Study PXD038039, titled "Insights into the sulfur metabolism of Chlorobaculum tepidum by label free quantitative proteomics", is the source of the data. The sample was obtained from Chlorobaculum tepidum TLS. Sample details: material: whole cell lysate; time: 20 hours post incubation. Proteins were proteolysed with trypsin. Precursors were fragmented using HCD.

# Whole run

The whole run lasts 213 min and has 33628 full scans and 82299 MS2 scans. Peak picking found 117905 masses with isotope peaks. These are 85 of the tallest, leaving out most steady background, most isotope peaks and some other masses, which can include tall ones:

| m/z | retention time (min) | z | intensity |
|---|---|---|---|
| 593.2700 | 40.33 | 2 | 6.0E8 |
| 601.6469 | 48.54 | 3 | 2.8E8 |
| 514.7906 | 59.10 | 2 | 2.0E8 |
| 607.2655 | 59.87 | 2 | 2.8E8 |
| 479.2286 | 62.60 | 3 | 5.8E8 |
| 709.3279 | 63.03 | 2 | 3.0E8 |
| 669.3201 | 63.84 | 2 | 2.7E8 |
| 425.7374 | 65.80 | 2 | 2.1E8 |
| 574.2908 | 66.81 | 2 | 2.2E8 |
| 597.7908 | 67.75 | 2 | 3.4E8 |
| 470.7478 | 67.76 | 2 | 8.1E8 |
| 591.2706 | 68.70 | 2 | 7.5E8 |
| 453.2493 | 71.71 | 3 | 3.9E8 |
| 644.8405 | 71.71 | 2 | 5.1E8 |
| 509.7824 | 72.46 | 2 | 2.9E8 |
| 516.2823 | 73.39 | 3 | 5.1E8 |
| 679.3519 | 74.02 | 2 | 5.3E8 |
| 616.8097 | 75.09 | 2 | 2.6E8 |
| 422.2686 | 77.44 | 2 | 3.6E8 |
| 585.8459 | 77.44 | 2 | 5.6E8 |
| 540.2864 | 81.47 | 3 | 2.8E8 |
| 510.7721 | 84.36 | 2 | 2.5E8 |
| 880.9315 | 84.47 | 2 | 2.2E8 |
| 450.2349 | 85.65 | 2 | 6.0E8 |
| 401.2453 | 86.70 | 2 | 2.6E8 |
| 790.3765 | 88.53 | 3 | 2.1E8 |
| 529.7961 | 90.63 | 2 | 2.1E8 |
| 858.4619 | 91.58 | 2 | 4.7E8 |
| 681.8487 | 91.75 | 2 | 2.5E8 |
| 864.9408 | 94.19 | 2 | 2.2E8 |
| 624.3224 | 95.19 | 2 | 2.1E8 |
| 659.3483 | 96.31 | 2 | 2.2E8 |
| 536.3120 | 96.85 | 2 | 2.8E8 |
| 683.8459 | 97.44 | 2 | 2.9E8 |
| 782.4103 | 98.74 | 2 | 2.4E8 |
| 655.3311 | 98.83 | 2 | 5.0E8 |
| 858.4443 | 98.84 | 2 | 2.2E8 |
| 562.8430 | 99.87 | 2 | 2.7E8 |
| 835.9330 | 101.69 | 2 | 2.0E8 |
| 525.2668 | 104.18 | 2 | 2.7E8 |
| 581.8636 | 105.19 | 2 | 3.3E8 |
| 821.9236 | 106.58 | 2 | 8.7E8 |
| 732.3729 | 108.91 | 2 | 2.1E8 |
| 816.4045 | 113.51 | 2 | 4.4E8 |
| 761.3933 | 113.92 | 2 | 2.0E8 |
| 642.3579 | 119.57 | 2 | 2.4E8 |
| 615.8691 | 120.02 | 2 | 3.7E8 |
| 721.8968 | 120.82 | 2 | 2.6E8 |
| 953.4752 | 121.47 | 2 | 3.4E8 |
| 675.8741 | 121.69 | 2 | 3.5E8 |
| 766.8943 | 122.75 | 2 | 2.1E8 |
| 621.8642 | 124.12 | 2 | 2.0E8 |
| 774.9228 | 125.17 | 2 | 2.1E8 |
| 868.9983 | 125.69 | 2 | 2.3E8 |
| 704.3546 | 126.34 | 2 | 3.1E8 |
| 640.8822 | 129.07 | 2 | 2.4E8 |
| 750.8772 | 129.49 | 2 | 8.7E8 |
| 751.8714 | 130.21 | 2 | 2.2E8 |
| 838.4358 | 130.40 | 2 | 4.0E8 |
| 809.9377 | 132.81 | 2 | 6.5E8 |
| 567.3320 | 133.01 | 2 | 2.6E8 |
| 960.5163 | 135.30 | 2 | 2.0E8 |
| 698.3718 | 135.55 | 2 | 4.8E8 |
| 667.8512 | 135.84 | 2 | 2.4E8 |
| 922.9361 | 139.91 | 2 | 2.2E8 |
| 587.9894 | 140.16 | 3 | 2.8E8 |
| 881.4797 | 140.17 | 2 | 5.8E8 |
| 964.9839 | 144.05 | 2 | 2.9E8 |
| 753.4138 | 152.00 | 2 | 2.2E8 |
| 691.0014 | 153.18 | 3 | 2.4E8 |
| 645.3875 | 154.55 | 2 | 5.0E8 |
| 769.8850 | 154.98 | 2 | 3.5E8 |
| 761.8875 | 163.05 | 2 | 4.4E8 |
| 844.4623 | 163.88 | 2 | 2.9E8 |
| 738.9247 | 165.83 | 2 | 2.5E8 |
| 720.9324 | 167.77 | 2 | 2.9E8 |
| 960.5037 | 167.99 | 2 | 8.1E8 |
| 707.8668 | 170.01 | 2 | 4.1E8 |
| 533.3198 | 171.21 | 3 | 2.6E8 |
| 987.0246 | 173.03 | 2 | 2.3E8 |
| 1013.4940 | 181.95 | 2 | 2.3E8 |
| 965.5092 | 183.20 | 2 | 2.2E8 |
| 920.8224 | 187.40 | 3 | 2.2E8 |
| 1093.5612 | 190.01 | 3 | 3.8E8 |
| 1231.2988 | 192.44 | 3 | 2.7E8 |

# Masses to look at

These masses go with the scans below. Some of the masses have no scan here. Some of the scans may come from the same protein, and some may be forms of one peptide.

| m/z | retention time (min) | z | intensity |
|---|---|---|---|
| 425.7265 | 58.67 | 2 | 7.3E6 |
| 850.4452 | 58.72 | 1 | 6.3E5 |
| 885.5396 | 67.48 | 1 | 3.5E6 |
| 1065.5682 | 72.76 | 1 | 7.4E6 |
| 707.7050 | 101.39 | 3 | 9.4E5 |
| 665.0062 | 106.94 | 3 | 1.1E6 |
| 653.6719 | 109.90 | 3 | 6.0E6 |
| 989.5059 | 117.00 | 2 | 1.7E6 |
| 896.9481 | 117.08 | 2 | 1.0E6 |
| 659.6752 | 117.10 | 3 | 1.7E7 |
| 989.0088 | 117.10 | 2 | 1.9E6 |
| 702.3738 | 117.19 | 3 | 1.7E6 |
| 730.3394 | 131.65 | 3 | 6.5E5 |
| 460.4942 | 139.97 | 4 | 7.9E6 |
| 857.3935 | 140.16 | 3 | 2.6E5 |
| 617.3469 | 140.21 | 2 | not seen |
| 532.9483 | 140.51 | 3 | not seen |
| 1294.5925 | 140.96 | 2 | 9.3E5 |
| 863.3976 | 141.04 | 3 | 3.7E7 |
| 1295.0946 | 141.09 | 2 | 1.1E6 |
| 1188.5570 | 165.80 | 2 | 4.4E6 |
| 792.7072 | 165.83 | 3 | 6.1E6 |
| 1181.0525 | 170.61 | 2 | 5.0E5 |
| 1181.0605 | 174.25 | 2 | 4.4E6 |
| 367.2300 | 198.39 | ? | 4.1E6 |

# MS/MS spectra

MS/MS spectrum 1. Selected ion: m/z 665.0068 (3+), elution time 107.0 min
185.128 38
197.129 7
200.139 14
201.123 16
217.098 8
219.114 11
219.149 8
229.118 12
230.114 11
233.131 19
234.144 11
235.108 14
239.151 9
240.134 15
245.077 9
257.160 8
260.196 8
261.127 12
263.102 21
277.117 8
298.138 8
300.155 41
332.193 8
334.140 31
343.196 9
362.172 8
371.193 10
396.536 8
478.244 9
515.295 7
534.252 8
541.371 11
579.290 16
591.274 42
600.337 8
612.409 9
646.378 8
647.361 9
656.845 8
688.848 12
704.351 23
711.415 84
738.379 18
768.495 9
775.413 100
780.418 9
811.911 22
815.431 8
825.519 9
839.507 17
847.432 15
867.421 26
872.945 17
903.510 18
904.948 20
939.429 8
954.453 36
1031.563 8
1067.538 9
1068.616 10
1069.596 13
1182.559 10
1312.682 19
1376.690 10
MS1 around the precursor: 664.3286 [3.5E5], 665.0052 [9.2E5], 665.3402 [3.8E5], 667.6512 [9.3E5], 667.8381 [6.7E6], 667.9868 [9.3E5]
Sequence: ALDAFVDETQKPVTGM(+15.99)VR [near certain, 99%]
Assigned peaks:
185.128 38 b2
197.129 7 none
200.139 14 none
201.123 16 none
217.098 8 none
219.114 11 none
219.149 8 none
229.118 12 none
230.114 11 none
233.131 19 none
234.144 11 none
235.108 14 none
239.151 9 none
240.134 15 none
245.077 9 none
257.160 8 y2-NH3
260.196 8 none
261.127 12 none
263.102 21 none
277.117 8 none
298.138 8 none
300.155 41 b3
332.193 8 none
334.140 31 internal DAF
343.196 9 a4
362.172 8 internal FVD
371.193 10 b4
396.536 8 none
478.244 9 y4
515.295 7 y5-CH4SO
534.252 8 none
541.371 11 none
579.290 16 y5
591.274 42 none
600.337 8 none
612.409 9 none
646.378 8 none
647.361 9 none
656.845 8 y12-CH4SO++
688.848 12 y12++
704.351 23 none
711.415 84 y7-CH4SO
738.379 18 y13++
768.495 9 none
775.413 100 y7
780.418 9 none
811.911 22 y14++
815.431 8 y15-CH4SO++
825.519 9 none
839.507 17 y8-CH4SO
847.432 15 y15++
867.421 26 none
872.945 17 y16-CH4SO++
903.510 18 y8
904.948 20 y16++
939.429 8 none
954.453 36 none
1031.563 8 y9
1067.538 9 none
1068.616 10 y10-CH4SO
1069.596 13 none
1182.559 10 none
1312.682 19 y12-CH4SO
1376.690 10 y12

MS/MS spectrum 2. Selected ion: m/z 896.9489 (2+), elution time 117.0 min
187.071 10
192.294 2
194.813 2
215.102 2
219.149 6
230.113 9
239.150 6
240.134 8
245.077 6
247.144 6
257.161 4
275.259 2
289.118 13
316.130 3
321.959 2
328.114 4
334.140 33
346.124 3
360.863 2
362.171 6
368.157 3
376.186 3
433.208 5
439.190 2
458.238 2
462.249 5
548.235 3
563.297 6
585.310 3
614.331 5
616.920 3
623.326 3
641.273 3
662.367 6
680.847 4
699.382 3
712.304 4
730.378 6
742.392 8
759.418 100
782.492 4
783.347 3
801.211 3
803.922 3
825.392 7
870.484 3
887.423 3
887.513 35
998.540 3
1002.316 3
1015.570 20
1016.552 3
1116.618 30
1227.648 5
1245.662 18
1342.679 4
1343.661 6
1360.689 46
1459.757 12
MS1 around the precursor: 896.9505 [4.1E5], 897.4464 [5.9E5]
Sequence: DAFVDETQKPVTGMVR [near certain, 99%]
Assigned peaks:
187.071 10 b2
192.294 2 none
194.813 2 none
215.102 2 internal VD
219.149 6 internal FV-CO
230.113 9 internal TQ
239.150 6 none
240.134 8 none
245.077 6 internal DE
247.144 6 internal FV
257.161 4 y2-NH3
275.259 2 none
289.118 13 none
316.130 3 b3-H2O
321.959 2 none
328.114 4 internal DET-H2O
334.140 33 b3
346.124 3 internal DET
360.863 2 none
362.171 6 internal FVD
368.157 3 none
376.186 3 none
433.208 5 b4
439.190 2 none
458.238 2 none
462.249 5 y4
548.235 3 b5
563.297 6 y5
585.310 3 internal PVTGMV
614.331 5 y11-H2O++
616.920 3 none
623.326 3 none
641.273 3 none
662.367 6 y6
680.847 4 y12++
699.382 3 none
712.304 4 none
730.378 6 y13++
742.392 8 y7-NH3
759.418 100 y7
782.492 4 none
783.347 3 none
801.211 3 none
803.922 3 y14++
825.392 7 none
870.484 3 y8-NH3
887.423 3 none
887.513 35 y8
998.540 3 y9-NH3
1002.316 3 none
1015.570 20 y9
1016.552 3 none
1116.618 30 y10
1227.648 5 y11-H2O
1245.662 18 y11
1342.679 4 y12-H2O
1343.661 6 y12-NH3
1360.689 46 y12
1459.757 12 y13

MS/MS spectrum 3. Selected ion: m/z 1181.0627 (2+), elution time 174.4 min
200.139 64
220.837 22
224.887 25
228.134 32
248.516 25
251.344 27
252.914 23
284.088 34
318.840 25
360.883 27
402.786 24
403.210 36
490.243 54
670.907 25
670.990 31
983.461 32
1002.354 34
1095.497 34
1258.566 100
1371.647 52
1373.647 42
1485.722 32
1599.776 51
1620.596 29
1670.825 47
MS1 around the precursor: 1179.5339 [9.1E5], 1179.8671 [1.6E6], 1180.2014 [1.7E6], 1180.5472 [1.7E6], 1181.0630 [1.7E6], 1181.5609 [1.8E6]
Sequence: NIGQDYANLIYNGTWFSPMR picked at isotope +1 [very likely, 85%]
Assigned peaks:
200.139 64 a2
220.837 22 none
224.887 25 none
228.134 32 b2
248.516 25 none
251.344 27 none
252.914 23 none
284.088 34 none
318.840 25 none
360.883 27 none
402.786 24 none
403.210 36 y3
490.243 54 y4
670.907 25 none
670.990 31 none
983.461 32 none
1002.354 34 none
1095.497 34 y9
1258.566 100 y10
1371.647 52 y11
1373.647 42 none
1485.722 32 none
1599.776 51 none
1620.596 29 none
1670.825 47 none

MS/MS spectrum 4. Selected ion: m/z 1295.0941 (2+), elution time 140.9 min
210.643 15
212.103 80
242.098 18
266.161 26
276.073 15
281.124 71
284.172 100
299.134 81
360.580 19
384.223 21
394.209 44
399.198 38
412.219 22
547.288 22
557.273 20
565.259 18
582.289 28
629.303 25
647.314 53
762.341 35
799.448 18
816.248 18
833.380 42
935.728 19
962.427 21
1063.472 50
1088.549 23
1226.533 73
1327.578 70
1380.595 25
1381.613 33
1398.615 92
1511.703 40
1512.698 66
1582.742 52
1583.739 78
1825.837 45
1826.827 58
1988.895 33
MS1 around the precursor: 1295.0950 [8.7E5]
Sequence: TSPNSLYNEALATYTEADTFDHK picked at isotope +1 [near certain, 99%]
Assigned peaks:
210.643 15 none
212.103 80 internal PN
242.098 18 none
266.161 26 y2-H2O
276.073 15 none
281.124 71 internal SPN-H2O
284.172 100 y2
299.134 81 internal SPN
360.580 19 none
384.223 21 none
394.209 44 none
399.198 38 y3
412.219 22 internal PNSL
547.288 22 none
557.273 20 none
565.259 18 none
582.289 28 b6-H2O
629.303 25 y5-H2O
647.314 53 y5
762.341 35 y6
799.448 18 none
816.248 18 none
833.380 42 y7
935.728 19 none
962.427 21 y8
1063.472 50 y9
1088.549 23 none
1226.533 73 y10
1327.578 70 y11
1380.595 25 y12-H2O
1381.613 33 none
1398.615 92 y12
1511.703 40 y13
1512.698 66 y13 isotope
1582.742 52 y14
1583.739 78 y14 isotope
1825.837 45 y16
1826.827 58 b17
1988.895 33 y17

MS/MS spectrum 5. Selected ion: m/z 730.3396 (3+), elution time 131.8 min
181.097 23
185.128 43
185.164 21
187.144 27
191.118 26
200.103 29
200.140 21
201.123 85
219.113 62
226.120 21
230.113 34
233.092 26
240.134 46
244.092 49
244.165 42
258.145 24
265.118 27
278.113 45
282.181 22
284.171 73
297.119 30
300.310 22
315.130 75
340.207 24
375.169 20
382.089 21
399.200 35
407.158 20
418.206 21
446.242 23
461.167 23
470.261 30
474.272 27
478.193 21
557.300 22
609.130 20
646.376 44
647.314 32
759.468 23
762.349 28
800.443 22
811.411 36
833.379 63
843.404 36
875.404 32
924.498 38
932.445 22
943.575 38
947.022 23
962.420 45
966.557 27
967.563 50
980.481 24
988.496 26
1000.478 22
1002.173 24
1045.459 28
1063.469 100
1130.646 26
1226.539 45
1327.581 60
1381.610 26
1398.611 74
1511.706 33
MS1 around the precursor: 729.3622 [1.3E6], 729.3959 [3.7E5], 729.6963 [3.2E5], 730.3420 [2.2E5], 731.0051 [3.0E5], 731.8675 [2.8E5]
Sequence: SLYNEALATYTEADTFDHK [near certain, 99%]
Assigned peaks:
181.097 23 none
185.128 43 none
185.164 21 none
187.144 27 none
191.118 26 none
200.103 29 y3++
200.140 21 none
201.123 85 b2
219.113 62 none
226.120 21 none
230.113 34 none
233.092 26 none
240.134 46 none
244.092 49 none
244.165 42 none
258.145 24 none
265.118 27 none
278.113 45 none
282.181 22 none
284.171 73 y2
297.119 30 internal NEA-H2O
300.310 22 none
315.130 75 internal NEA
340.207 24 none
375.169 20 none
382.089 21 none
399.200 35 y3
407.158 20 internal YNE
418.206 21 none
446.242 23 none
461.167 23 none
470.261 30 none
474.272 27 none
478.193 21 internal YNEA
557.300 22 none
609.130 20 none
646.376 44 none
647.314 32 y5
759.468 23 none
762.349 28 y6
800.443 22 none
811.411 36 none
833.379 63 y7
843.404 36 none
875.404 32 none
924.498 38 none
932.445 22 none
943.575 38 none
947.022 23 none
962.420 45 y8
966.557 27 none
967.563 50 none
980.481 24 none
988.496 26 none
1000.478 22 none
1002.173 24 none
1045.459 28 y9-H2O
1063.469 100 y9
1130.646 26 none
1226.539 45 y10
1327.581 60 y11
1381.610 26 none
1398.611 74 y12
1511.706 33 y13

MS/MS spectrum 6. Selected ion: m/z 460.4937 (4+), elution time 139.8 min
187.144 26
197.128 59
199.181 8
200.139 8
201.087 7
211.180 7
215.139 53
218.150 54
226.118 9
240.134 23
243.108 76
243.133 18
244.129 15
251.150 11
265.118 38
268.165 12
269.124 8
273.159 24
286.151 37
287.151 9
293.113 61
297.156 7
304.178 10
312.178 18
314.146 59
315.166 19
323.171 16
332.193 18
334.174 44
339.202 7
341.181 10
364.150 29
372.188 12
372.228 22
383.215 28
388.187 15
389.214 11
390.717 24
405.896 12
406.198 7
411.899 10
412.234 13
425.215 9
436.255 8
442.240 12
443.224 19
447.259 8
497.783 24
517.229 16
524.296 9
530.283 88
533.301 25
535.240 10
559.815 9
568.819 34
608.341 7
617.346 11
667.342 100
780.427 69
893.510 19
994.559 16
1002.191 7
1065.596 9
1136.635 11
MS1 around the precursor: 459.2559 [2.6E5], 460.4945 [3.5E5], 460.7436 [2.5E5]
Sequence: EIYEAPAATILHFAHR [near certain, 99%]
Assigned peaks:
187.144 26 none
197.128 59 none
199.181 8 none
200.139 8 none
201.087 7 internal EA
211.180 7 none
215.139 53 a2
218.150 54 none
226.118 9 internal AAT-H2O
240.134 23 internal APA
243.108 76 none
243.133 18 b2
244.129 15 internal AAT
251.150 11 internal LH
265.118 38 internal YE-CO
268.165 12 none
269.124 8 none
273.159 24 none
286.151 37 none
287.151 9 none
293.113 61 internal YE
297.156 7 none
304.178 10 none
312.178 18 y2
314.146 59 none
315.166 19 none
323.171 16 none
332.193 18 y8+++
334.174 44 y5++
339.202 7 none
341.181 10 internal PAAT
364.150 29 internal YEA
372.188 12 none
372.228 22 none
383.215 28 y3
388.187 15 b3-H2O
389.214 11 none
390.717 24 y6++
405.896 12 none
406.198 7 b3
411.899 10 y11+++
412.234 13 y11+++ isotope
425.215 9 none
436.255 8 none
442.240 12 none
443.224 19 none
447.259 8 y7++
497.783 24 y8++
517.229 16 b4-H2O
524.296 9 y9-H2O++
530.283 88 y4
533.301 25 y9++
535.240 10 b4
559.815 9 y10-H2O++
568.819 34 y10++
608.341 7 y11-H2O++
617.346 11 y11++
667.342 100 y5
780.427 69 y6
893.510 19 y7
994.559 16 y8
1002.191 7 none
1065.596 9 y9
1136.635 11 y10

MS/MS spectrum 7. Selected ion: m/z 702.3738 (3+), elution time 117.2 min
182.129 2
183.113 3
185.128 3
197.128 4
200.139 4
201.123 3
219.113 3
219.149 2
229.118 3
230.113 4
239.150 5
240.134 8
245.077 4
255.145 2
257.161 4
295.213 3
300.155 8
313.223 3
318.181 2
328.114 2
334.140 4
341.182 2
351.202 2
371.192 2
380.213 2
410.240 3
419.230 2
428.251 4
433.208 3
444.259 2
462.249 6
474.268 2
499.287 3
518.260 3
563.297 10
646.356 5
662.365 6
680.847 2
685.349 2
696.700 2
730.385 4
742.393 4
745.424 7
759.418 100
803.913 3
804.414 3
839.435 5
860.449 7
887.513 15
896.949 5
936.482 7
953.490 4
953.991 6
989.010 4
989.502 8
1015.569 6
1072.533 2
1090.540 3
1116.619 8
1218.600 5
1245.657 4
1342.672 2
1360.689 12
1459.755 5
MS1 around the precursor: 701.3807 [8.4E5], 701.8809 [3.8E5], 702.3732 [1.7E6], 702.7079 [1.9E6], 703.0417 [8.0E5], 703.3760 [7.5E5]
Relative to scan 2, the neutral mass is about 312.22 Da heavier. The peaks in common include scan 2's y9, y10, y11, y12, y12++, y13, y13++ and y14++. Moved by the same mass: scan 2's b2 to 499.287 (b5 here), b3 to 646.356 (b6 here), b4 to 745.424 (b7 here), b5 to 860.449 (b8 here).
Sequence: KALDAFVDETQKPVTGMVR [near certain, 99%]
Assigned peaks:
182.129 2 b2-H2O
183.113 3 b2-NH3
185.128 3 internal AL
197.128 4 internal PV
200.139 4 b2
201.123 3 internal VT
219.113 3 internal AF
219.149 2 none
229.118 3 internal LD
230.113 4 internal TQ
239.150 5 none
240.134 8 none
245.077 4 internal DE
255.145 2 none
257.161 4 y2-NH3
295.213 3 b3-H2O
300.155 8 internal ALD
313.223 3 b3
318.181 2 internal AFV
328.114 2 none
334.140 4 internal DAF
341.182 2 none
351.202 2 none
371.192 2 internal ALDA
380.213 2 y7++
410.240 3 b4-H2O
419.230 2 none
428.251 4 b4
433.208 3 internal DAFV
444.259 2 y8++
462.249 6 y4
474.268 2 none
499.287 3 b5
518.260 3 none
563.297 10 y5
646.356 5 b6
662.365 6 y6
680.847 2 y12++
685.349 2 none
696.700 2 parent-NH3+++
730.385 4 y13++
742.393 4 y7-NH3
745.424 7 b7
759.418 100 y7
803.913 3 y14++
804.414 3 y14++ isotope
839.435 5 y15++
860.449 7 b8
887.513 15 y8
896.949 5 y16++
936.482 7 none
953.490 4 y17++
953.991 6 y17++ isotope
989.010 4 y18++
989.502 8 b9
1015.569 6 y9
1072.533 2 b10-H2O
1090.540 3 b10
1116.619 8 y10
1218.600 5 b11
1245.657 4 y11
1342.672 2 y12-H2O
1360.689 12 y12
1459.755 5 y13

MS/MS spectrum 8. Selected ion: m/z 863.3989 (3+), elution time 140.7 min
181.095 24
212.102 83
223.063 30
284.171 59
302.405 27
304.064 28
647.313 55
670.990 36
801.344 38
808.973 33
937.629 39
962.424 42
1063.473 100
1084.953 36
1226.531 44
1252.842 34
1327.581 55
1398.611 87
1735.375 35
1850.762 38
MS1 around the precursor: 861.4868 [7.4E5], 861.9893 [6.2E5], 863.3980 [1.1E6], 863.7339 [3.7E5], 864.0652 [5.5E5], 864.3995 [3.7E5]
Compared with scan 5, the neutral mass is about 399.18 Da heavier. Shared peaks include that scan's y2, y5, y8, y9, y10, y11 and y12.
Sequence: TSPNSLYNEALATYTEADTFDHK [very likely, 90%]
Assigned peaks:
181.095 24 none
212.102 83 internal PN
223.063 30 none
284.171 59 y2
302.405 27 none
304.064 28 none
647.313 55 y5
670.990 36 none
801.344 38 none
808.973 33 none
937.629 39 none
962.424 42 y8
1063.473 100 y9
1084.953 36 none
1226.531 44 y10
1252.842 34 none
1327.581 55 y11
1398.611 87 y12
1735.375 35 none
1850.762 38 none

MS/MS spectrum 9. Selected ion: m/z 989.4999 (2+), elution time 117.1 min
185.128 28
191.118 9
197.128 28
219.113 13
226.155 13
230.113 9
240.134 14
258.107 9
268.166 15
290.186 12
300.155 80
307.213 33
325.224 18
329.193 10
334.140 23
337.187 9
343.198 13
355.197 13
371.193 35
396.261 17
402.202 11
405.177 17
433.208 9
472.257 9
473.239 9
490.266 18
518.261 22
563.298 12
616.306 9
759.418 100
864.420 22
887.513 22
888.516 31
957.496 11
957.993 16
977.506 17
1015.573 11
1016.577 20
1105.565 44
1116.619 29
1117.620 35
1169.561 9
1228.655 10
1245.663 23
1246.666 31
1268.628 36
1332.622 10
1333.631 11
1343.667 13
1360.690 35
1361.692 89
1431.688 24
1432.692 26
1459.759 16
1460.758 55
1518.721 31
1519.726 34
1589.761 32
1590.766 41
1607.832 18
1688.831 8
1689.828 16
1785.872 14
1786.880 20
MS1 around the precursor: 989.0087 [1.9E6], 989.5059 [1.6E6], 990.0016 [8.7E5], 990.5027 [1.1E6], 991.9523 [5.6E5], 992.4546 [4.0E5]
Sequence: ALDAFVDETQKPVTGMVR picked at isotope +1 [toss-up, 50%]
Assigned peaks:
185.128 28 b2
191.118 9 none
197.128 28 none
219.113 13 none
226.155 13 none
230.113 9 none
240.134 14 none
258.107 9 none
268.166 15 none
290.186 12 none
300.155 80 b3
307.213 33 none
325.224 18 internal KPV
329.193 10 none
334.140 23 internal DAF
337.187 9 none
343.198 13 a4
355.197 13 internal PVTG
371.193 35 b4
396.261 17 none
402.202 11 none
405.177 17 none
433.208 9 internal DAFV
472.257 9 none
473.239 9 none
490.266 18 a5
518.261 22 b5
563.298 12 y5
616.306 9 none
759.418 100 y7
864.420 22 none
887.513 22 y8
888.516 31 y8 isotope
957.496 11 none
957.993 16 none
977.506 17 none
1015.573 11 y9
1016.577 20 y9 isotope
1105.565 44 none
1116.619 29 y10
1117.620 35 y10 isotope
1169.561 9 none
1228.655 10 none
1245.663 23 y11
1246.666 31 y11 isotope
1268.628 36 none
1332.622 10 none
1333.631 11 none
1343.667 13 y12-NH3
1360.690 35 y12
1361.692 89 y12 isotope
1431.688 24 none
1432.692 26 none
1459.759 16 y13
1460.758 55 y13 isotope
1518.721 31 none
1519.726 34 none
1589.761 32 none
1590.766 41 none
1607.832 18 none
1688.831 8 none
1689.828 16 none
1785.872 14 b17-NH3
1786.880 20 b17-NH3 isotope

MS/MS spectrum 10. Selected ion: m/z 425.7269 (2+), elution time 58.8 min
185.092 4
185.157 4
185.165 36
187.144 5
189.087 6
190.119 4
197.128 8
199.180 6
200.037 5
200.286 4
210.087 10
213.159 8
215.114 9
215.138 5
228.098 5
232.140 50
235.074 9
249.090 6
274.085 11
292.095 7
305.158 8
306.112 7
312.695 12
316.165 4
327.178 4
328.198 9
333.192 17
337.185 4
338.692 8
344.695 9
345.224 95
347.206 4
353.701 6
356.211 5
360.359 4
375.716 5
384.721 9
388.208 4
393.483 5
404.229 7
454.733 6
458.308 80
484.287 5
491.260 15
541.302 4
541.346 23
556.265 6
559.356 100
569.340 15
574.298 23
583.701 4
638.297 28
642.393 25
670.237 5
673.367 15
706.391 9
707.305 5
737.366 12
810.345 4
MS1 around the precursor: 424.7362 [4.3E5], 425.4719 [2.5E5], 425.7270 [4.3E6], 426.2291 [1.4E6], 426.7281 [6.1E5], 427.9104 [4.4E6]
Sequence: GSM(+15.99)TLLGR [near certain, 99%]
Assigned peaks:
185.092 4 none
185.157 4 none
185.165 36 none
187.144 5 internal TL-CO
189.087 6 none
190.119 4 none
197.128 8 internal TL-H2O
199.180 6 none
200.037 5 none
200.286 4 none
210.087 10 none
213.159 8 none
215.114 9 y2-NH3
215.138 5 internal TL
228.098 5 b3-CH4SO
232.140 50 y2
235.074 9 internal SM(+15.99)
249.090 6 internal M(+15.99)T
274.085 11 b3-H2O
292.095 7 b3
305.158 8 none
306.112 7 none
312.695 12 none
316.165 4 none
327.178 4 none
328.198 9 y3-NH3
333.192 17 none
337.185 4 none
338.692 8 none
344.695 9 y6-H2O++
345.224 95 y3
347.206 4 none
353.701 6 y6++
356.211 5 none
360.359 4 none
375.716 5 none
384.721 9 none
388.208 4 y7-H2O++
393.483 5 none
404.229 7 none
454.733 6 none
458.308 80 y4
484.287 5 none
491.260 15 none
541.302 4 none
541.346 23 y5-H2O
556.265 6 none
559.356 100 y5
569.340 15 none
574.298 23 none
583.701 4 none
638.297 28 none
642.393 25 y6-CH4SO
670.237 5 none
673.367 15 none
706.391 9 y6
707.305 5 none
737.366 12 none
810.345 4 none

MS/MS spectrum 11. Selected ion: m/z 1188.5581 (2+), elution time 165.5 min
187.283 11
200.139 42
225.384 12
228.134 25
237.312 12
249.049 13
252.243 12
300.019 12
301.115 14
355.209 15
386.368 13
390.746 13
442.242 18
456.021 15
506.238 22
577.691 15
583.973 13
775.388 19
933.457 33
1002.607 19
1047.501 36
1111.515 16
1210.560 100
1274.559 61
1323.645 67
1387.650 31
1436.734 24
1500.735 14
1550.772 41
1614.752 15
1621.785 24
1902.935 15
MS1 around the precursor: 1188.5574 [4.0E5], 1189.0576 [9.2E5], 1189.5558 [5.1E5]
Sequence: NIGQDYANLIYNGTWFSPM(+15.99)R [very likely, 90%]
Assigned peaks:
187.283 11 none
200.139 42 a2
225.384 12 none
228.134 25 b2
237.312 12 none
249.049 13 none
252.243 12 none
300.019 12 none
301.115 14 internal GQD
355.209 15 y3-CH4SO
386.368 13 none
390.746 13 none
442.242 18 y4-CH4SO
456.021 15 none
506.238 22 y4
577.691 15 none
583.973 13 none
775.388 19 y6-CH4SO
933.457 33 y8-CH4SO
1002.607 19 none
1047.501 36 y9-CH4SO
1111.515 16 y9
1210.560 100 y10-CH4SO
1274.559 61 y10
1323.645 67 y11-CH4SO
1387.650 31 y11
1436.734 24 y12-CH4SO
1500.735 14 y12
1550.772 41 y13-CH4SO
1614.752 15 y13
1621.785 24 none
1902.935 15 none

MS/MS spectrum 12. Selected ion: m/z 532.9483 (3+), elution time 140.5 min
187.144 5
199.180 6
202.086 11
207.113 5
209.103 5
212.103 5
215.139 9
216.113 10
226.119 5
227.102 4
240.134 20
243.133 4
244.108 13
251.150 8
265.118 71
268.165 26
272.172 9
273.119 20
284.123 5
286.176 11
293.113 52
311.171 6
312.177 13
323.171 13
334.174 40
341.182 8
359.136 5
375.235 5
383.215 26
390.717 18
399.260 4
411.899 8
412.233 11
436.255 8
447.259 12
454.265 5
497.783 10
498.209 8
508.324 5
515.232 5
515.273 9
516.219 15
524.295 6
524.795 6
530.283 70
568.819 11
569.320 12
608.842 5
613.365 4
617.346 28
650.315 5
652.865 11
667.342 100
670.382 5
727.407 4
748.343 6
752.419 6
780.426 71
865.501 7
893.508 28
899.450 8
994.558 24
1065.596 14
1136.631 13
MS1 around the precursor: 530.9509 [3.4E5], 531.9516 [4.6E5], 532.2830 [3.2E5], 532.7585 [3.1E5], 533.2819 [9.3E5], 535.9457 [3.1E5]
Against scan 6, the neutral mass is about 242.12 Da lighter. The peaks in common include scan 6's y7++, y8, y8++, y9, y10, y10++, y11++ and y11+++. Moved by the same mass: scan 6's b4 to 293.113 (b2 here).
Sequence: YEAPAATILHFAHR [near certain, 99%]
Assigned peaks:
187.144 5 internal TI-CO
199.180 6 none
202.086 11 none
207.113 5 none
209.103 5 internal AH
212.103 5 none
215.139 9 internal TI
216.113 10 none
226.119 5 none
227.102 4 none
240.134 20 internal APA
243.133 4 none
244.108 13 none
251.150 8 internal LH
265.118 71 a2
268.165 26 internal ATI-H2O
272.172 9 none
273.119 20 none
284.123 5 none
286.176 11 internal ATI
293.113 52 b2
311.171 6 internal APAA
312.177 13 y2
323.171 13 none
334.174 40 y5++
341.182 8 internal PAAT
359.136 5 none
375.235 5 none
383.215 26 y3
390.717 18 y6++
399.260 4 internal ATIL
411.899 8 y11+++
412.233 11 y11+++ isotope
436.255 8 none
447.259 12 y7++
454.265 5 internal PAATI
497.783 10 y8++
498.209 8 none
508.324 5 none
515.232 5 none
515.273 9 none
516.219 15 none
524.295 6 y9-H2O++
524.795 6 y9-H2O++ isotope
530.283 70 y4
568.819 11 y10++
569.320 12 y10++ isotope
608.842 5 none
613.365 4 none
617.346 28 y11++
650.315 5 y5-NH3
652.865 11 y12++
667.342 100 y5
670.382 5 none
727.407 4 none
748.343 6 none
752.419 6 none
780.426 71 y6
865.501 7 none
893.508 28 y7
899.450 8 none
994.558 24 y8
1065.596 14 y9
1136.631 13 y10

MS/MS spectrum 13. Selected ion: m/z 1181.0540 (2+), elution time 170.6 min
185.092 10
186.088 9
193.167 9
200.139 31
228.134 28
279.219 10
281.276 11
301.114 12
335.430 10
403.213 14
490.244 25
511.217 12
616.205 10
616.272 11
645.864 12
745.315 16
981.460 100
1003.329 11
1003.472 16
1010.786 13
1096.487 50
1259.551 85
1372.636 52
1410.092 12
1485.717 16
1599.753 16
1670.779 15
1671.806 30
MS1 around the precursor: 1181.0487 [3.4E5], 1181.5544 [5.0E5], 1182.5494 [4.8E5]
Compared with scan 11, this peptide measures about 15.01 Da lighter. Recurring here: scan 11's b2. Moved by the same mass: scan 11's y9 to 1096.487, y10 to 1259.551, y11 to 1372.636, y12 to 1485.717, y13 to 1599.753.
Sequence: NIGQDYANLIYN(+0.98)GTWFSPMR [near certain, 99%]
Assigned peaks:
185.092 10 internal SP
186.088 9 internal GQ
193.167 9 none
200.139 31 a2
228.134 28 b2
279.219 10 none
281.276 11 none
301.114 12 internal GQD
335.430 10 none
403.213 14 y3
490.244 25 y4
511.217 12 b5-NH3
616.205 10 none
616.272 11 none
645.864 12 none
745.315 16 b7-NH3
981.460 100 y8
1003.329 11 none
1003.472 16 none
1010.786 13 none
1096.487 50 y9
1259.551 85 y10
1372.636 52 y11
1410.092 12 none
1485.717 16 y12
1599.753 16 y13
1670.779 15 none
1671.806 30 none

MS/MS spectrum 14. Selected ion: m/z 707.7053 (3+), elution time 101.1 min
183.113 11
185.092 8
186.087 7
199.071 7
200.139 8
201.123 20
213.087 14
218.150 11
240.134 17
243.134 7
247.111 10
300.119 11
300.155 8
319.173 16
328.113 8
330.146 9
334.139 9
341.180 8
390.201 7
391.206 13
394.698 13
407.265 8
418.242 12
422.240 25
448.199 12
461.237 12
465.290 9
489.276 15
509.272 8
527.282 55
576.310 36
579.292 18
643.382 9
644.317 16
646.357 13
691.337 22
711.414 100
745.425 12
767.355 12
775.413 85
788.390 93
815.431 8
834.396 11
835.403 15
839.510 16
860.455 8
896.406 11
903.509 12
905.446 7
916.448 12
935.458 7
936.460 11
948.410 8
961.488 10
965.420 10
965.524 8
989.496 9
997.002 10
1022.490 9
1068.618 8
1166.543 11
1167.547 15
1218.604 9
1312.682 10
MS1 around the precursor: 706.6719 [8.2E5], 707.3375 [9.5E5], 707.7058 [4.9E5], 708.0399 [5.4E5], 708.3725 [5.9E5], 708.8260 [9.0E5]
Relative to scan 7, this peptide measures about 15.99 Da heavier. The peaks in common include scan 7's b2, b6, b7, b8, b9 and b11. Shifted by that mass, divided by the ion's charge: that scan's y5 to 579.292, y7 to 775.413, y8 to 903.509, y17++ to 961.488, y18++ to 997.002.
Sequence: KALDAFVDETQKPVTGM(+15.99)VR [near certain, 99%]
Assigned peaks:
183.113 11 b2-NH3
185.092 8 none
186.087 7 none
199.071 7 none
200.139 8 b2
201.123 20 none
213.087 14 none
218.150 11 none
240.134 17 none
243.134 7 none
247.111 10 none
300.119 11 none
300.155 8 none
319.173 16 none
328.113 8 none
330.146 9 none
334.139 9 none
341.180 8 none
390.201 7 none
391.206 13 none
394.698 13 none
407.265 8 none
418.242 12 none
422.240 25 none
448.199 12 none
461.237 12 none
465.290 9 none
489.276 15 none
509.272 8 none
527.282 55 none
576.310 36 none
579.292 18 y5
643.382 9 none
644.317 16 none
646.357 13 b6
691.337 22 none
711.414 100 y7-CH4SO
745.425 12 b7
767.355 12 none
775.413 85 y7
788.390 93 none
815.431 8 none
834.396 11 none
835.403 15 none
839.510 16 y8-CH4SO
860.455 8 b8
896.406 11 none
903.509 12 y8
905.446 7 none
916.448 12 none
935.458 7 none
936.460 11 none
948.410 8 none
961.488 10 y17++
965.420 10 none
965.524 8 none
989.496 9 b9
997.002 10 y18++
1022.490 9 none
1068.618 8 y10-CH4SO
1166.543 11 none
1167.547 15 none
1218.604 9 b11
1312.682 10 y12-CH4SO

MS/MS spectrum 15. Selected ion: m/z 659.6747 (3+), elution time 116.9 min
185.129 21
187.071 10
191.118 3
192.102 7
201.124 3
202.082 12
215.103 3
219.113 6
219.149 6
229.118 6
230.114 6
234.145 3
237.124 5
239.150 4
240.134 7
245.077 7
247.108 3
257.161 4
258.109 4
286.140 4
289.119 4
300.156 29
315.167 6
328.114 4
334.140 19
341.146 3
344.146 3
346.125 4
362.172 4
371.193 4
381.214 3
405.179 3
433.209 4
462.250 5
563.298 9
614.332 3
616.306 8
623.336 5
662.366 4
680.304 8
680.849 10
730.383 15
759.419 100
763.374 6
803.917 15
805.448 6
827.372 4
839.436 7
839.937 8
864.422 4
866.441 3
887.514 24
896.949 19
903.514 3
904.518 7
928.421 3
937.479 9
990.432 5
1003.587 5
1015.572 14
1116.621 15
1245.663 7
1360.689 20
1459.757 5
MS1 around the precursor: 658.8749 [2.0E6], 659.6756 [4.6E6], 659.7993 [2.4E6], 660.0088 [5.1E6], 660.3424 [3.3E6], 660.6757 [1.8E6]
Compared with scan 1, this peptide measures about 16.00 Da lighter. The peaks in common include scan 1's b2, b3 and b4. Moved by the same mass: scan 1's y4 to 462.250, y5 to 563.298, y7 to 759.419, y8 to 887.514, y9 to 1015.572.
Sequence: ALDAFVDETQKPVTGMVR [near certain, 99%]
Assigned peaks:
185.129 21 b2
187.071 10 internal DA
191.118 3 internal AF-CO
192.102 7 none
201.124 3 internal VT
202.082 12 none
215.103 3 internal VD
219.113 6 internal AF
219.149 6 none
229.118 6 internal LD
230.114 6 internal TQ
234.145 3 none
237.124 5 none
239.150 4 none
240.134 7 none
245.077 7 internal DE
247.108 3 none
257.161 4 y2-NH3
258.109 4 none
286.140 4 none
289.119 4 none
300.156 29 b3
315.167 6 none
328.114 4 internal DET-H2O
334.140 19 internal DAF
341.146 3 none
344.146 3 internal VDE
346.125 4 internal DET
362.172 4 internal FVD
371.193 4 b4
381.214 3 none
405.179 3 none
433.209 4 internal DAFV
462.250 5 y4
563.298 9 y5
614.332 3 y11-H2O++
616.306 8 none
623.336 5 y11++
662.366 4 y6
680.304 8 none
680.849 10 y12++
730.383 15 y13++
759.419 100 y7
763.374 6 none
803.917 15 y14++
805.448 6 none
827.372 4 none
839.436 7 y15++
839.937 8 y15++ isotope
864.422 4 none
866.441 3 none
887.514 24 y8
896.949 19 y16++
903.514 3 none
904.518 7 none
928.421 3 none
937.479 9 none
990.432 5 none
1003.587 5 none
1015.572 14 y9
1116.621 15 y10
1245.663 7 y11
1360.689 20 y12
1459.757 5 y13

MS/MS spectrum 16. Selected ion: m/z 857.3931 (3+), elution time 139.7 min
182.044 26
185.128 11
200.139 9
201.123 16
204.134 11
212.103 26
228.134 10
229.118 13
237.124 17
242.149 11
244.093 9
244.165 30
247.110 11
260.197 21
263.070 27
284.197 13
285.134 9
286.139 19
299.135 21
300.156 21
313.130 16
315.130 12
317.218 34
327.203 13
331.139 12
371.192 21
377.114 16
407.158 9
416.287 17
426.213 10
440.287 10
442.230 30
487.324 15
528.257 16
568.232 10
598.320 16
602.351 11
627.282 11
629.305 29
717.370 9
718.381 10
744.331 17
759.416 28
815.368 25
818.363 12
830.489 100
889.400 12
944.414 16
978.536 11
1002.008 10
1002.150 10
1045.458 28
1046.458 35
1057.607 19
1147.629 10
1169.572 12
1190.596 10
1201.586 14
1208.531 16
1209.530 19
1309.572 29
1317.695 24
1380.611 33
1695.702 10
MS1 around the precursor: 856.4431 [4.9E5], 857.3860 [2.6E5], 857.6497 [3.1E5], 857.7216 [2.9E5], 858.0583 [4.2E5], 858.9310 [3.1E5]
Sequence: TSPNSLYNEALATYTEADTFD(-18.01)HK [long shot, 25%]
Assigned peaks:
182.044 26 none
185.128 11 none
200.139 9 none
201.123 16 none
204.134 11 none
212.103 26 none
228.134 10 none
229.118 13 none
237.124 17 none
242.149 11 none
244.093 9 none
244.165 30 none
247.110 11 none
260.197 21 none
263.070 27 none
284.197 13 none
285.134 9 none
286.139 19 b3
299.135 21 none
300.156 21 none
313.130 16 none
315.130 12 none
317.218 34 none
327.203 13 none
331.139 12 none
371.192 21 none
377.114 16 none
407.158 9 none
416.287 17 none
426.213 10 none
440.287 10 none
442.230 30 none
487.324 15 none
528.257 16 y4
568.232 10 none
598.320 16 none
602.351 11 none
627.282 11 none
629.305 29 y5
717.370 9 none
718.381 10 none
744.331 17 y6
759.416 28 none
815.368 25 y7
818.363 12 none
830.489 100 none
889.400 12 none
944.414 16 y8
978.536 11 none
1002.008 10 none
1002.150 10 none
1045.458 28 y9
1046.458 35 y9 isotope
1057.607 19 none
1147.629 10 none
1169.572 12 none
1190.596 10 none
1201.586 14 none
1208.531 16 y10
1209.530 19 y10 isotope
1309.572 29 y11
1317.695 24 none
1380.611 33 y12
1695.702 10 none

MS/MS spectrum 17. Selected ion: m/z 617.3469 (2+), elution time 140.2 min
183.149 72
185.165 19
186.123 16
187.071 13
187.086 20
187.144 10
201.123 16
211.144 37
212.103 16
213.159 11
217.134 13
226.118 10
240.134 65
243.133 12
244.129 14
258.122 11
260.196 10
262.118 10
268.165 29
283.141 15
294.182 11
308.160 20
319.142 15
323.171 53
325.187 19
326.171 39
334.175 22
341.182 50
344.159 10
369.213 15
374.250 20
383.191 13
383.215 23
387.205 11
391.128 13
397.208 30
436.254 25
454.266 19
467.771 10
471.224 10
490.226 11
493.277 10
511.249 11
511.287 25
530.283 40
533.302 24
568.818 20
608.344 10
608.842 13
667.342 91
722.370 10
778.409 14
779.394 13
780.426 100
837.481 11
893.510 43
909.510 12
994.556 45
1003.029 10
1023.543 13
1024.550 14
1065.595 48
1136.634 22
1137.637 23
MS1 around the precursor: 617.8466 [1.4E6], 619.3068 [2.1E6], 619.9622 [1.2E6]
Compared with scan 12, this peptide measures about 363.14 Da lighter. Recurring here: scan 12's y5, y5++, y6, y7, y8, y9, y10 and y10++.
Sequence: PAATILHFAHR [near certain, 99%]
Assigned peaks:
183.149 72 none
185.165 19 none
186.123 16 none
187.071 13 none
187.086 20 none
187.144 10 none
201.123 16 none
211.144 37 none
212.103 16 none
213.159 11 none
217.134 13 none
226.118 10 internal AAT-H2O
240.134 65 b3
243.133 12 none
244.129 14 internal AAT
258.122 11 none
260.196 10 none
262.118 10 none
268.165 29 none
283.141 15 none
294.182 11 none
308.160 20 none
319.142 15 none
323.171 53 b4-H2O
325.187 19 none
326.171 39 none
334.175 22 y5++
341.182 50 b4
344.159 10 none
369.213 15 none
374.250 20 none
383.191 13 none
383.215 23 y3
387.205 11 none
391.128 13 none
397.208 30 none
436.254 25 b5-H2O
454.266 19 b5
467.771 10 none
471.224 10 none
490.226 11 none
493.277 10 none
511.249 11 none
511.287 25 none
530.283 40 y4
533.302 24 y9++
568.818 20 y10++
608.344 10 parent-H2O++
608.842 13 parent-H2O++ isotope
667.342 91 y5
722.370 10 none
778.409 14 none
779.394 13 none
780.426 100 y6
837.481 11 none
893.510 43 y7
909.510 12 none
994.556 45 y8
1003.029 10 none
1023.543 13 none
1024.550 14 none
1065.595 48 y9
1136.634 22 y10
1137.637 23 y10 isotope

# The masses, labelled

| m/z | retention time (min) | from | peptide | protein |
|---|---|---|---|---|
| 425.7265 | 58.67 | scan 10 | GSM(+15.99)TLLGR | argG |
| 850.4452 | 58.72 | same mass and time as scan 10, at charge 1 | GSM(+15.99)TLLGR | argG |
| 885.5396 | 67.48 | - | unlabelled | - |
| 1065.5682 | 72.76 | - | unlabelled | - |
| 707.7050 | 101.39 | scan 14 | KALDAFVDETQKPVTGM(+15.99)VR | argG |
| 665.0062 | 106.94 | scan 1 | ALDAFVDETQKPVTGM(+15.99)VR | argG |
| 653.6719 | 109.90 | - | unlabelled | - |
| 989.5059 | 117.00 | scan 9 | ALDAFVDETQKPVTGMVR picked at isotope +1 (only a guess) | argG, if the peptide is right |
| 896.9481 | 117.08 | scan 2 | DAFVDETQKPVTGMVR | argG |
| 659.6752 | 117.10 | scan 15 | ALDAFVDETQKPVTGMVR | argG |
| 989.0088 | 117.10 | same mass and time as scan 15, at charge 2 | ALDAFVDETQKPVTGMVR | argG |
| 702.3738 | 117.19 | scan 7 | KALDAFVDETQKPVTGMVR | argG |
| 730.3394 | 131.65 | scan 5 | SLYNEALATYTEADTFDHK | argG |
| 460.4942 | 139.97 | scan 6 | EIYEAPAATILHFAHR | argG |
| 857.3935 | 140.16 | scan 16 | TSPNSLYNEALATYTEADTFD(-18.01)HK (only a guess) | argG, if the peptide is right |
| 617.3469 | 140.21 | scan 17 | PAATILHFAHR | argG |
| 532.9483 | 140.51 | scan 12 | YEAPAATILHFAHR | argG |
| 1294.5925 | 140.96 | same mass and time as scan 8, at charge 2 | TSPNSLYNEALATYTEADTFDHK | argG |
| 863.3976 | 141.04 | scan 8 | TSPNSLYNEALATYTEADTFDHK | argG |
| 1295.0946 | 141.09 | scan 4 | TSPNSLYNEALATYTEADTFDHK picked at isotope +1 | argG |
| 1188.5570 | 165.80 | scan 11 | NIGQDYANLIYNGTWFSPM(+15.99)R | argG |
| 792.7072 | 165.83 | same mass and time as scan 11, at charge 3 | NIGQDYANLIYNGTWFSPM(+15.99)R | argG |
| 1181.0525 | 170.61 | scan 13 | NIGQDYANLIYN(+0.98)GTWFSPMR | argG |
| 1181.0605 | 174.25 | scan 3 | NIGQDYANLIYNGTWFSPMR picked at isotope +1 | argG |
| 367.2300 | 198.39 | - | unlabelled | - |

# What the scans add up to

- Scans 1, 2, 3, 4, 5, 6, 7, 8, 10, 11, 12, 13, 14, 15 and 17: 10 peptides of Argininosuccinate synthase (argG, Q8KDE0). These scans cover residues 272-287, 304-342 and 348-378 of its 401 residues. Scans 9 and 16 may belong here too.